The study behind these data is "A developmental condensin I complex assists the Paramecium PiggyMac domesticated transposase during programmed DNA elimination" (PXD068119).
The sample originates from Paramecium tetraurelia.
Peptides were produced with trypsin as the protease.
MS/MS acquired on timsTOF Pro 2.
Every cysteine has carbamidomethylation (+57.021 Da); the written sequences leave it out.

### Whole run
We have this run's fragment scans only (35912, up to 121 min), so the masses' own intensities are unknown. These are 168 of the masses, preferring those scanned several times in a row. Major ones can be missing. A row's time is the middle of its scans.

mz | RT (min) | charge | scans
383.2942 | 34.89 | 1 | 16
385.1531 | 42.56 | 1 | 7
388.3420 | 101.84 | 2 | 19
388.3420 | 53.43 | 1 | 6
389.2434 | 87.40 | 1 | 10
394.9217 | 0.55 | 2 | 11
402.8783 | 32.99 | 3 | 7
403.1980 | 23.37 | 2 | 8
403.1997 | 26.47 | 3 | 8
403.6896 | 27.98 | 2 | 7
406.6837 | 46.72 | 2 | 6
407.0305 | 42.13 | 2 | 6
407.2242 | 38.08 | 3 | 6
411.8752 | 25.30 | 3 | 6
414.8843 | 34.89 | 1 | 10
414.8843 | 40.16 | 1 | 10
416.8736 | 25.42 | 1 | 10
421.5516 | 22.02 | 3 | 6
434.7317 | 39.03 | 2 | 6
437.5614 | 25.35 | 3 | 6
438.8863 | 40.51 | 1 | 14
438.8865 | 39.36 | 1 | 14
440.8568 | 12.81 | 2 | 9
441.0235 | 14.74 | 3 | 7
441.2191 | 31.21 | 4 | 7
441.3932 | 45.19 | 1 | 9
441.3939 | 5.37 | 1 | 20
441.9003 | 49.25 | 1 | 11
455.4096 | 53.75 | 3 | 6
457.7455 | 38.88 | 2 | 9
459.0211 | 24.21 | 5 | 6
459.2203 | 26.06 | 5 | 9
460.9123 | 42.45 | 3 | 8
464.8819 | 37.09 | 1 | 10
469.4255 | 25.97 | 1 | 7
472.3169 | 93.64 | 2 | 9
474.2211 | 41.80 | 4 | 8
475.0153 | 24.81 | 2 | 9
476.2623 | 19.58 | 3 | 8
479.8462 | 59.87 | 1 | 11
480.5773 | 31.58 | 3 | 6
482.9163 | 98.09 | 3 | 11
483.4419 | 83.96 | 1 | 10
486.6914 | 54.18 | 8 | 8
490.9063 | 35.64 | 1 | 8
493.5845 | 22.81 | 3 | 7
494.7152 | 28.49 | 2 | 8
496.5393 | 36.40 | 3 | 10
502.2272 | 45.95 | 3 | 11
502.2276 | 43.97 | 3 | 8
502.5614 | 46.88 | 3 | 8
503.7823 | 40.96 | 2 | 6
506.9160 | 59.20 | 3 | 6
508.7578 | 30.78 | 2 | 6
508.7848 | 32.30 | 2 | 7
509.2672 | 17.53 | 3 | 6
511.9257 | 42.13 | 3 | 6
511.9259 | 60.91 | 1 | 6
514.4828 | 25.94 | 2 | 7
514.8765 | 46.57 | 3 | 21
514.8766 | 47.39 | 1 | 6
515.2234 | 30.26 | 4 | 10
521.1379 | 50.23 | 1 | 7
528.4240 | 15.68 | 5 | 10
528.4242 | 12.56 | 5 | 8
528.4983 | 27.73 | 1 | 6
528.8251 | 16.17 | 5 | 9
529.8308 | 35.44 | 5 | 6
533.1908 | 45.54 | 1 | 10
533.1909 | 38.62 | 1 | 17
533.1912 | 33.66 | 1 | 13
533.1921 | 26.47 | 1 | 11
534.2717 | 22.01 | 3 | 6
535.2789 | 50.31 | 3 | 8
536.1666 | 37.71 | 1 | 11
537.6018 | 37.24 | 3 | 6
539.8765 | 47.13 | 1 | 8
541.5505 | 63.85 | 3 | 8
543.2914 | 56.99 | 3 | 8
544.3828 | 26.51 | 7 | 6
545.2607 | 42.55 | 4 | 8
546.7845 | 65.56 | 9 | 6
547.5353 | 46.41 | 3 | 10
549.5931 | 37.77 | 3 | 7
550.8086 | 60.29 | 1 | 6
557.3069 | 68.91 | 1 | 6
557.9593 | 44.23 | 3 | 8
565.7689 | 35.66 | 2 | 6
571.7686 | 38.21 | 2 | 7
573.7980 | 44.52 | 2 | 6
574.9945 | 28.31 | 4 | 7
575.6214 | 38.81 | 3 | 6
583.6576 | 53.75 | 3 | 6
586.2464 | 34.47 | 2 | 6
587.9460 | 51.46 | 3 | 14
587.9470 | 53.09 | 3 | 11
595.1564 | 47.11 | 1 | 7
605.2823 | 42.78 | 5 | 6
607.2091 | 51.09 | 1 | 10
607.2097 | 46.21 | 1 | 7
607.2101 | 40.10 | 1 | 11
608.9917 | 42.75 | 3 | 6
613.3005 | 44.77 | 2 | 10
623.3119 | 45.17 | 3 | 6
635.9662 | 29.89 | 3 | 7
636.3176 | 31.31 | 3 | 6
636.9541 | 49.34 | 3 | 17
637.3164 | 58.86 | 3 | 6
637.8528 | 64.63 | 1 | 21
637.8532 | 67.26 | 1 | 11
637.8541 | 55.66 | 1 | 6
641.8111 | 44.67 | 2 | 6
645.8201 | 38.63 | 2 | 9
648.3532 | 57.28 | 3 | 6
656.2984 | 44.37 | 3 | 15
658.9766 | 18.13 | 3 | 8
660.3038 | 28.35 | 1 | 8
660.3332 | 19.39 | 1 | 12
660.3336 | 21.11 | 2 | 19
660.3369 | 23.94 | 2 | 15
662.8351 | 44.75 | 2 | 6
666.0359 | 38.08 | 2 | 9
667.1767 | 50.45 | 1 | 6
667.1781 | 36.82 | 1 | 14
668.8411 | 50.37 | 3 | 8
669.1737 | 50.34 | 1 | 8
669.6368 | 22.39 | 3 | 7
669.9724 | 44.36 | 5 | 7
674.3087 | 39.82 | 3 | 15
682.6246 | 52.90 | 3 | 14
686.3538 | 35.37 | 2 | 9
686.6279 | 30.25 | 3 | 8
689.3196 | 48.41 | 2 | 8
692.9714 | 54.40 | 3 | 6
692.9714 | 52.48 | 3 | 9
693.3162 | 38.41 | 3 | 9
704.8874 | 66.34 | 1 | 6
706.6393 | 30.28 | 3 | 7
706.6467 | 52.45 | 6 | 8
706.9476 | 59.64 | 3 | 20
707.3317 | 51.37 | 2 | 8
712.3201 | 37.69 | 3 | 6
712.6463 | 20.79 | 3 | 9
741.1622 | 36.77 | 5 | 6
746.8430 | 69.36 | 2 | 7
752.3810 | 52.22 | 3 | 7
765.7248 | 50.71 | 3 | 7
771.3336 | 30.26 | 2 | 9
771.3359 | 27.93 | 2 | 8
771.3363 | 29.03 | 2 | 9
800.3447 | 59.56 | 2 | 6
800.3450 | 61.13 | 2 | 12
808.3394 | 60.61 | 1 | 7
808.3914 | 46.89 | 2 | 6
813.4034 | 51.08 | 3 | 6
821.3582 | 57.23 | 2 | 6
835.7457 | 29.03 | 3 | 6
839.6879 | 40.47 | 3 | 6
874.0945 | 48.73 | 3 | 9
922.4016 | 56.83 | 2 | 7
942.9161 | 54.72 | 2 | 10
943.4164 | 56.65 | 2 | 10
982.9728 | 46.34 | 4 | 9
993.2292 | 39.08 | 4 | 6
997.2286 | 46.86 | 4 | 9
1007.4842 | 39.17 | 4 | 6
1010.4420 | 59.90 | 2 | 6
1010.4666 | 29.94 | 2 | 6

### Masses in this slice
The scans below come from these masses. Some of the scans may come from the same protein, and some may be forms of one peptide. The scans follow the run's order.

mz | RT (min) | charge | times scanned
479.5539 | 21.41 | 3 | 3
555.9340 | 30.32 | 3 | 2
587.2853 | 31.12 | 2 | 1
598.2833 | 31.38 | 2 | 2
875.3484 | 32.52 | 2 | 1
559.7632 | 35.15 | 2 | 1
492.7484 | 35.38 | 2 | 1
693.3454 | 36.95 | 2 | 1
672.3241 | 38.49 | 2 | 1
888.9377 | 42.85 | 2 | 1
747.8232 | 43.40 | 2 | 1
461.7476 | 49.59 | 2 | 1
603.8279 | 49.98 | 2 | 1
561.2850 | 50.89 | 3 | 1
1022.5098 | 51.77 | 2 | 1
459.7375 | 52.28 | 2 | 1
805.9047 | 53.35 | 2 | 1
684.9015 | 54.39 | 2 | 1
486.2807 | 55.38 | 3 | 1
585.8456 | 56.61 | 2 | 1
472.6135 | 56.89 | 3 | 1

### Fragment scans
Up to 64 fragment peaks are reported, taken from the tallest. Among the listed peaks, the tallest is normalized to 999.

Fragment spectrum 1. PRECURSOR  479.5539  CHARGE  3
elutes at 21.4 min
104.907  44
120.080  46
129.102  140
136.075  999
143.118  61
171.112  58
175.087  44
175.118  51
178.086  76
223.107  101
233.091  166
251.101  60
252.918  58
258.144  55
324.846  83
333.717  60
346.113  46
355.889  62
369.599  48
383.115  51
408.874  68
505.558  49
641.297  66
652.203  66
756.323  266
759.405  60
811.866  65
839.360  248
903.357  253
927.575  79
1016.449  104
What each peak is:
  136.075 imm Y
  143.118 internal AV-28
  171.112 internal AV
  175.118 y1
  223.107 a2
  233.091 b2-18
  251.101 b2
  258.144 internal SAV
  641.297 y5
  756.323 y6
  839.360 y7-64
  903.357 y7
  1016.449 y8
Potential peptides:
- YSAVIM(ox)DEAHER (near certain, 99%)
Source protein: RNA helicase (GSPATT00013345001, A0D4B2)

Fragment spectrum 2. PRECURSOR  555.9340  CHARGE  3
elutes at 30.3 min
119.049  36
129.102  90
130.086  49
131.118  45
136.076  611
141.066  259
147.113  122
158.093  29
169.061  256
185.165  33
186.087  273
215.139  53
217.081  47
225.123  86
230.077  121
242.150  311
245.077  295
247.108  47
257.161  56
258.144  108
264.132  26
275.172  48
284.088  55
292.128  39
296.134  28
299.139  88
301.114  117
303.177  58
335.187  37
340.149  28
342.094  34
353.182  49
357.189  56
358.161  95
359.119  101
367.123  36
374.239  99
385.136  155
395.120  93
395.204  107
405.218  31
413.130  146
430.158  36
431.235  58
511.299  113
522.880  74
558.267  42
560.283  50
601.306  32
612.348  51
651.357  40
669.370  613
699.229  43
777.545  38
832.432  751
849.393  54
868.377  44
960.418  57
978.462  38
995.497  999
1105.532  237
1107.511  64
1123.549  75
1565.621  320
What each peak is:
  129.102 y1-18
  130.086 y1-17
  136.076 imm Y
  147.113 y1
  158.093 a2
  169.061 b2-17
  186.087 b2
  217.081 internal DE-28
  230.077 internal ND
  242.150 internal LQ
  245.077 internal DE
  257.161 y2-18
  258.144 y2-17
  264.132 internal QY-28
  275.172 y2
  284.088 b3-17
  292.128 internal QY
  296.134 internal GTH
  301.114 b3
  335.187 y6^2
  340.149 internal DEL-18
  358.161 internal DEL
  359.119 internal NDE
  374.239 y3
  395.204 internal GTHV
  413.130 b4-17
  430.158 b4
  511.299 y4
  612.348 y5
  651.357 y6-18
  669.370 y6
  832.432 y7
  978.462 y8-17
  995.497 y8
  1105.532 y9-18
  1123.549 y9
Potential peptides:
- ANDELQYYGTHVQK (near certain, 99%)
Source protein: Chromosome undetermined scaffold_11, whole genome shotgun sequence (GSPATT00001149001, A0BIC4)

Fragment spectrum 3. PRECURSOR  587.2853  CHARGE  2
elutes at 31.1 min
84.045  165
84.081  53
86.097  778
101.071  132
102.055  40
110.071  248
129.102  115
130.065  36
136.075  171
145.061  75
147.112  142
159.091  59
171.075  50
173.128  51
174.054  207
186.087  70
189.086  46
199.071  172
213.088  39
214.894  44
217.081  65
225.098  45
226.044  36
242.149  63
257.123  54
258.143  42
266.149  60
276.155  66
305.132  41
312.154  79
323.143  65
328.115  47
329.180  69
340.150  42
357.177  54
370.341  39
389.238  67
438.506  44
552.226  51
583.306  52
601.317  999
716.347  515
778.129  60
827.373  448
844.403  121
What each peak is:
  84.045 imm E-18
  84.081 imm K-17
  86.097 imm L/I
  101.071 imm Q
  102.055 a1
  129.102 y1-18
  147.112 y1
  189.086 a2
  199.071 b2-18
  213.088 internal DP
  217.081 b2
  242.149 internal LQ
  258.143 y2-18
  276.155 y2
  312.154 b3-18
  328.115 internal DPD
  329.180 internal SLQ
  357.177 internal LQD
  389.238 y3
  583.306 y5-18
  601.317 y5
  716.347 y6
  827.373 y7-17
  844.403 y7
Potential peptides:
- ESLQDPDLEK (near certain, 99%)
Source protein: RNA helicase (GSPATT00013345001, A0D4B2)

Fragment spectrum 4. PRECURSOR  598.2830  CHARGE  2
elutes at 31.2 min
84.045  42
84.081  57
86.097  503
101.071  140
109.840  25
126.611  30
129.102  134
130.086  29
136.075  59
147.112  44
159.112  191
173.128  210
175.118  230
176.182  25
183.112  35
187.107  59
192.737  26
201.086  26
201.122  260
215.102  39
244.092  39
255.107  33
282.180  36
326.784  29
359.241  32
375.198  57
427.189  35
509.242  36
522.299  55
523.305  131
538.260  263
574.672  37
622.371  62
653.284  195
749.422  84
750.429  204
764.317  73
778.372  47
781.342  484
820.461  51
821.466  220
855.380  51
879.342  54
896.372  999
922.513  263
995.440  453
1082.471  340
What each peak is:
  84.045 imm E-18
  86.097 imm L/I
  101.071 imm Q
  136.075 imm Y
  159.112 internal SV-28
  173.128 a2
  175.118 y1
  183.112 b2-18
  187.107 internal SV
  201.086 internal AE
  201.122 b2
  215.102 internal VD
  244.092 internal DQ
  282.180 b3-18
  375.198 y3
  538.260 y4
  653.284 y5
  764.317 y6-17
  781.342 y6
  879.342 y7-17
  896.372 y7
  995.440 y8
  1082.471 y9
Potential peptides:
- LSVDQDYAER (near certain, 99%)
Source protein: Importin N-terminal domain-containing protein (GSPATT00032536001, A0BVW7)

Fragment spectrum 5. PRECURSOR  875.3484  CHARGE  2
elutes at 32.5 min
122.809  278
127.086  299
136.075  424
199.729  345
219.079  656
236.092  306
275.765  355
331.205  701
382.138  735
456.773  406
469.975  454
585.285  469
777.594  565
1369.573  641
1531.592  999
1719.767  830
What each peak is:
  136.075 imm Y
  219.079 b2
  331.205 y3
  382.138 b3
  1531.592 y12
Potential peptides:
- M(ox)AYYEDEEEQDVGR (toss-up, 60%)
Source protein: RNA helicase (GSPATT00013345001, A0D4B2), if the peptide is right

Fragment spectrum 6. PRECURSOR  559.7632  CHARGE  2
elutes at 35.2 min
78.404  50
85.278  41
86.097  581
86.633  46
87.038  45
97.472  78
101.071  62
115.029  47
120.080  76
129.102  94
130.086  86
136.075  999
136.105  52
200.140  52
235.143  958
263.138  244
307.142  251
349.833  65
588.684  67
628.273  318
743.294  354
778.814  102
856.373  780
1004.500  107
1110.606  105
What each peak is:
  86.097 imm L/I
  129.102 y1-18
  130.086 y1-17
  136.075 imm Y
  235.143 a2
  263.138 b2
  307.142 y2
  628.273 y5
  743.294 y6
  856.373 y7
Potential peptides:
- YVIDTGYCK (near certain, 99%)
Source protein: RNA helicase (GSPATT00013345001, A0D4B2)

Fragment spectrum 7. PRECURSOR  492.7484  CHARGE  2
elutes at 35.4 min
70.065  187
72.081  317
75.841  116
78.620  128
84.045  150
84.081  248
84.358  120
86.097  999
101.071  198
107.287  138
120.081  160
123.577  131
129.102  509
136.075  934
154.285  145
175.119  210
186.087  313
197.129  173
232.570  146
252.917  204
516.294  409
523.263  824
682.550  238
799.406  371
What each peak is:
  86.097 imm L/I
  120.081 imm F
  136.075 imm Y
  175.119 y1
  186.087 b2
  523.263 y4
  799.406 y6
Potential peptides:
- ANYLFNSR (very likely, 85%)
Source protein: Uncharacterized protein (GSPATT00005337001, A0BPX0)

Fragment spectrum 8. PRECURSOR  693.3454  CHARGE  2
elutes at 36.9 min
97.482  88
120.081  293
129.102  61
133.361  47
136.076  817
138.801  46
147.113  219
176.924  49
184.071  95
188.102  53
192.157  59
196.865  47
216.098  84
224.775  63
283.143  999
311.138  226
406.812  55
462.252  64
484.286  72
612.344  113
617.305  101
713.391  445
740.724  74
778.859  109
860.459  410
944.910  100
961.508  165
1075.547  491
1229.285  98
What each peak is:
  120.081 imm F
  129.102 y1-18
  136.076 imm Y
  147.113 y1
  188.102 internal NT-28
  216.098 internal NT
  283.143 a2
  311.138 b2
  484.286 y4
  612.344 y6
  713.391 y7
  860.459 y8
  961.508 y9
  1075.547 y10
Potential peptides:
- YFNTFTGAHSLK (near certain, 99%)
Source protein: 60S ribosomal protein L37a (GSPATT00022135001, A0E0Z9)

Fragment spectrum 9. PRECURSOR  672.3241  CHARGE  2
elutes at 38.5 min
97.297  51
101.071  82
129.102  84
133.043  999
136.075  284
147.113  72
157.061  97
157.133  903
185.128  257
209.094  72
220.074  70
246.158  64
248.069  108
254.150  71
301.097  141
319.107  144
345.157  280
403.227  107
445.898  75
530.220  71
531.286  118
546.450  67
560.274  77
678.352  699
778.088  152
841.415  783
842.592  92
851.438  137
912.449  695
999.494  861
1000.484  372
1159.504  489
What each peak is:
  101.071 imm Q
  129.102 y1-18
  133.043 imm C(cam)
  136.075 imm Y
  147.113 y1
  157.133 a2
  185.128 b2
  220.074 internal CS-28
  248.069 internal CS
  301.097 internal CSA-18
  319.107 internal CSA
  345.157 b3
  403.227 y4
  531.286 y5
  678.352 y6
  841.415 y7
  912.449 y8
  999.494 y9
  1159.504 y10
Potential peptides:
- AICSAYFQNAAK (near certain, 99%)
Source protein: RNA helicase (GSPATT00013345001, A0D4B2)

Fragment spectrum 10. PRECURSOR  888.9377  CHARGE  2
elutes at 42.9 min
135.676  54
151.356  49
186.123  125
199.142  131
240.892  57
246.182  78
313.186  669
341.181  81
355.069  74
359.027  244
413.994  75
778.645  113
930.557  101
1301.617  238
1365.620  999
What each peak is:
  199.142 b2
  246.182 y2
  313.186 b3
  1301.617 y13-64
  1365.620 y13
Potential peptides:
- VVNVPTM(ox)GDSITEGDVK (very likely, 90%)
Source protein: dihydrolipoyllysine-residue succinyltransferase (GSPATT00019551001, A0DS30)

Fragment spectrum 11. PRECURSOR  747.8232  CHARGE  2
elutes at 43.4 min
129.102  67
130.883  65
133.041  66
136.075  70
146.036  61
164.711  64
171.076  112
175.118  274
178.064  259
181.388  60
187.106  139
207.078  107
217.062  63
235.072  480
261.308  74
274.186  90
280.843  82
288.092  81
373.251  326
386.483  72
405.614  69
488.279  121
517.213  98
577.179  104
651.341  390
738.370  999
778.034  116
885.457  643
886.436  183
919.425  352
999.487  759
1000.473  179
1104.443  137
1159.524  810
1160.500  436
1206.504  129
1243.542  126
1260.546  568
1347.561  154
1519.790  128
What each peak is:
  133.041 imm C(cam)
  136.075 imm Y
  171.076 b2-64
  175.118 y1
  207.078 a2
  217.062 b2-18
  235.072 b2
  274.186 y2
  373.251 y3
  488.279 y4
  651.341 y5
  738.370 y6
  999.487 y8
  1159.524 y9
  1243.542 y10-17
  1260.546 y10
Potential peptides:
- M(ox)STCNFSYDVVR (near certain, 99%)
Source protein: RNA helicase (GSPATT00013345001, A0D4B2)

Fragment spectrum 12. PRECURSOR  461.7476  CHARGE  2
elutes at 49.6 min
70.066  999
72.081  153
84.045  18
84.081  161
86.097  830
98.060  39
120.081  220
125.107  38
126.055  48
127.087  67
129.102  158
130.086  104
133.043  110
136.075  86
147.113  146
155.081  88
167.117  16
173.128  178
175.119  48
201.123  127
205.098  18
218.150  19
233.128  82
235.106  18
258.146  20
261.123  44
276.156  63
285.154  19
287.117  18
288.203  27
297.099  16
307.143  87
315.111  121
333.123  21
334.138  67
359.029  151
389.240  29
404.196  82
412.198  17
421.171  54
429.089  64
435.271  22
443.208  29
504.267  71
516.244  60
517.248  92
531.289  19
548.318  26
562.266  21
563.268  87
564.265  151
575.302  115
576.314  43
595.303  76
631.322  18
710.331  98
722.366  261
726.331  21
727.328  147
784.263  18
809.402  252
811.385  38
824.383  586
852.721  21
What each peak is:
  84.045 imm E-18
  84.081 imm K-17
  86.097 imm L/I
  120.081 imm F
  129.102 y1-18
  130.086 y1-17
  147.113 y1
  173.128 a2
  201.123 b2
  258.146 y2-18
  276.156 y2
  334.138 internal FAD
  389.240 y3
  421.171 internal SFAD
  504.267 y4
  516.244 b5-18
  575.302 y5
  722.366 y6
  809.402 y7
Potential peptides:
- LSFADIEK (near certain, 99%)
Source protein: dihydrolipoyllysine-residue succinyltransferase (GSPATT00019551001, A0DS30)

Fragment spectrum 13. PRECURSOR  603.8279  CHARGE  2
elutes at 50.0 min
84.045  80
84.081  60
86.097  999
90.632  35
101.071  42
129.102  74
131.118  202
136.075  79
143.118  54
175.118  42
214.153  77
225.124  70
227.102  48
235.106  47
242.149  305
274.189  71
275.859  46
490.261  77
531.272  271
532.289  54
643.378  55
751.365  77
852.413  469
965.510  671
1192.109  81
What each peak is:
  84.045 imm E-18
  86.097 imm L/I
  101.071 imm Q
  175.118 y1
  214.153 a2
  225.124 b2-17
  235.106 internal FS
  242.149 b2
  274.189 y2
  490.261 y4
  751.365 y6
  852.413 y7
  965.510 y8
Potential peptides:
- IQLTNFSEVR (near certain, 99%)
Source protein: BAR domain-containing protein (GSPATT00019545001, A0DS24)

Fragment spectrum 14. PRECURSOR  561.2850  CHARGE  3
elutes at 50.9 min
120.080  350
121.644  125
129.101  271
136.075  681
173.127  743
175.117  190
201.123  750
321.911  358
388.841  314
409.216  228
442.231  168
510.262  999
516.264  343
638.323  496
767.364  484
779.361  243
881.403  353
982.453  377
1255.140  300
What each peak is:
  136.075 imm Y
  173.127 a2
  175.117 y1
  201.123 b2
  409.216 y3
  510.262 y4
  516.264 b5
  638.323 y5
  767.364 y6
  881.403 y7
  982.453 y8
Potential peptides:
- VTISDIATNEQTYAR (near certain, 99%)
Source protein: a variant or close relative of Trichocyst matrix protein (GSPATT00008351001, A0CM55)

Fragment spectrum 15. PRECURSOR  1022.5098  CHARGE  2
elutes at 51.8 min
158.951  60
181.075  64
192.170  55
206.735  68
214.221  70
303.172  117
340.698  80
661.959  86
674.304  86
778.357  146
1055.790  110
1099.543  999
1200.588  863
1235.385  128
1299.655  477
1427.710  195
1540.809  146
What each peak is:
  303.172 y2
  1099.543 y10
  1200.588 y11
  1299.655 y12
  1427.710 y13
  1540.809 y14
Potential peptides:
- IGM(ox)DALQVTPISQANADQR (very likely, 90%)
Source protein: RNA helicase (GSPATT00013345001, A0D4B2)

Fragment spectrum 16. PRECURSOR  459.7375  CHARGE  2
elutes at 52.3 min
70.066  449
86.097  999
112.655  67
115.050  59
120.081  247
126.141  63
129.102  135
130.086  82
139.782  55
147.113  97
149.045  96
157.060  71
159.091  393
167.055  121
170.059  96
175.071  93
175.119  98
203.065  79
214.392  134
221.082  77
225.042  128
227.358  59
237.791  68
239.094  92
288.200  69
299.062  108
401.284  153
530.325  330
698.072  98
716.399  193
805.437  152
What each peak is:
  86.097 imm L/I
  159.091 imm W
  175.071 a2
  175.119 y1
  203.065 b2
  288.200 y2
  401.284 y3
  530.325 y4
  716.399 y5
Potential peptides:
- SDWEILR (near certain, 98%)
Source protein: Uncharacterized protein (GSPATT00005337001, A0BPX0)

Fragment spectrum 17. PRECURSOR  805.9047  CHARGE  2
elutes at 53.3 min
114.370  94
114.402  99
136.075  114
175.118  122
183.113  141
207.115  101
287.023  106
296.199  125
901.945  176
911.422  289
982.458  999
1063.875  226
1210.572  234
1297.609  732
What each peak is:
  136.075 imm Y
  175.118 y1
  183.113 b2-18
  296.199 b3-18
  911.422 y8
  982.458 y9
  1210.572 y11
  1297.609 y12
Potential peptides:
- VTISDIASNEATYAR (very likely, 90%)
Source protein: a variant or close relative of Trichocyst matrix protein (GSPATT00008351001, A0CM55)

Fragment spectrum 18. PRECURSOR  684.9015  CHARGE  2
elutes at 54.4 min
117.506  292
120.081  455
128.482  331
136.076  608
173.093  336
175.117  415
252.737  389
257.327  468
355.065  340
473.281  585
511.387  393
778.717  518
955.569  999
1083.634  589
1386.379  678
What each peak is:
  173.093 b2
  175.117 y1
  473.281 y4
  955.569 y8
  1083.634 y9
Potential peptides:
- TALQQQLLGLQR (very likely, 90%)
Source protein: Uncharacterized protein (GSPATT00020500001, A0DUX1)

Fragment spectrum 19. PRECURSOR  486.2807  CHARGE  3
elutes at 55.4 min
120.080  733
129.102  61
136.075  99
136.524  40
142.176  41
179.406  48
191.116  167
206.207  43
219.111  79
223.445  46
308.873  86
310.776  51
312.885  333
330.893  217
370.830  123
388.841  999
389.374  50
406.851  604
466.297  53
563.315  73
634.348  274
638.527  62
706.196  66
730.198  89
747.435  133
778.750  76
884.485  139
What each peak is:
  120.080 imm F
  191.116 a2
  219.111 b2
  563.315 y5
  634.348 y6
  747.435 y7
  884.485 y8
Potential peptides:
- FAILQHLASTSIR (very likely, 90%)
Source protein: Importin N-terminal domain-containing protein (GSPATT00032536001, A0BVW7)

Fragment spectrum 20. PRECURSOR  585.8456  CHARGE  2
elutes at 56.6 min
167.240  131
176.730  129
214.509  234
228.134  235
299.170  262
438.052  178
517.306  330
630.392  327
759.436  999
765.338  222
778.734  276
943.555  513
What each peak is:
  228.134 b2
  299.170 b3
  517.306 y5
  630.392 y6
  759.436 y7
  943.555 y9
Potential peptides:
- INALELGITAR (near certain, 99%)
Source protein: Uncharacterized protein (GSPATT00005337001, A0BPX0)

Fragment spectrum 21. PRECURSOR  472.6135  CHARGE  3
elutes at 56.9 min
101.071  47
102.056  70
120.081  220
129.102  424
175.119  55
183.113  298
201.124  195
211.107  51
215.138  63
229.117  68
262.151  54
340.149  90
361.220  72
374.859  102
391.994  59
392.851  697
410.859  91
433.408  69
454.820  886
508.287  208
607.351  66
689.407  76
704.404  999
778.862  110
What each peak is:
  102.056 a1
  120.081 imm F
  175.119 y1
  201.124 a2
  211.107 b2-18
  229.117 b2
  262.151 y2
  340.149 b3-18
  361.220 y3
  508.287 y4
  607.351 y5
  704.404 y6
Potential peptides:
- EVELLKPVFVSR (near certain, 99%)
Source protein: Micro-fibrillar-associated protein 1 C-terminal domain-containing protein (GSPATT00026526001, A0EFW2)

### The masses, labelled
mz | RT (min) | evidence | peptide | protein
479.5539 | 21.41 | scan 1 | YSAVIM(ox)DEAHER | RNA helicase (A0D4B2)
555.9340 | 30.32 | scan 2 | ANDELQYYGTHVQK | Chromosome undetermined scaffold_11, whole genome shotgun sequence (A0BIC4)
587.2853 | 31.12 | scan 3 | ESLQDPDLEK | RNA helicase (A0D4B2)
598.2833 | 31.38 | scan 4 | LSVDQDYAER | Importin N-terminal domain-containing protein (A0BVW7)
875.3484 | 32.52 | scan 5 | M(ox)AYYEDEEEQDVGR (uncertain) | RNA helicase (A0D4B2), if the peptide is right
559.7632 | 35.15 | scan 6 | YVIDTGYCK | RNA helicase (A0D4B2)
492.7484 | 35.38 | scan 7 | ANYLFNSR | Uncharacterized protein (A0BPX0)
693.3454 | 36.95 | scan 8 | YFNTFTGAHSLK | 60S ribosomal protein L37a (A0E0Z9)
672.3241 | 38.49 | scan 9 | AICSAYFQNAAK | RNA helicase (A0D4B2)
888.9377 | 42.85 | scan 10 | VVNVPTM(ox)GDSITEGDVK | dihydrolipoyllysine-residue succinyltransferase (A0DS30)
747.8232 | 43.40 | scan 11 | M(ox)STCNFSYDVVR | RNA helicase (A0D4B2)
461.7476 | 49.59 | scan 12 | LSFADIEK | dihydrolipoyllysine-residue succinyltransferase (A0DS30)
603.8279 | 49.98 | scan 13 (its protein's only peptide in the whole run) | IQLTNFSEVR | BAR domain-containing protein (A0DS24) (rests on one peptide)
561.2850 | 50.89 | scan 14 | VTISDIATNEQTYAR | a variant or close relative of Trichocyst matrix protein (A0CM55)
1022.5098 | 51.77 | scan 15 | IGM(ox)DALQVTPISQANADQR | RNA helicase (A0D4B2)
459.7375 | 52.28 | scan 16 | SDWEILR | Uncharacterized protein (A0BPX0)
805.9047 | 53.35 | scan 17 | VTISDIASNEATYAR | a variant or close relative of Trichocyst matrix protein (A0CM55)
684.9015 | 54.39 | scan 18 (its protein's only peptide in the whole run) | TALQQQLLGLQR | Uncharacterized protein (A0DUX1) (rests on one peptide)
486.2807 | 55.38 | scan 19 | FAILQHLASTSIR | Importin N-terminal domain-containing protein (A0BVW7)
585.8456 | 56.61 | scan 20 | INALELGITAR | Uncharacterized protein (A0BPX0)
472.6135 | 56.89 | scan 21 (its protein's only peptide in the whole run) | EVELLKPVFVSR | Micro-fibrillar-associated protein 1 C-terminal domain-containing protein (A0EFW2) (rests on one peptide)

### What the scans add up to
- Scans 1, 3, 6, 9, 11 and 15: 6 peptides of RNA helicase (GSPATT00013345001, A0D4B2). These scans cover residues 421-442, 603-611, 619-637, 843-854 and 856-867 of its 1059 residues. Scan 5 may belong here too.
- Scans 4 and 19: 2 peptides of Importin N-terminal domain-containing protein (GSPATT00032536001, A0BVW7). These scans cover residues 495-507 and 734-743 of its 865 residues.
- Scans 7, 16 and 20: 3 peptides of Uncharacterized protein (GSPATT00005337001, A0BPX0). These scans cover residues 377-384, 516-526 and 607-613 of its 710 residues.
- Scans 10 and 12: 2 peptides of dihydrolipoyllysine-residue succinyltransferase (GSPATT00019551001, A0DS30). These scans cover residues 28-44 and 282-289 of its 397 residues.
- Scans 14 and 17: 2 peptides of Trichocyst matrix protein (GSPATT00008351001, A0CM55) or of its close relatives.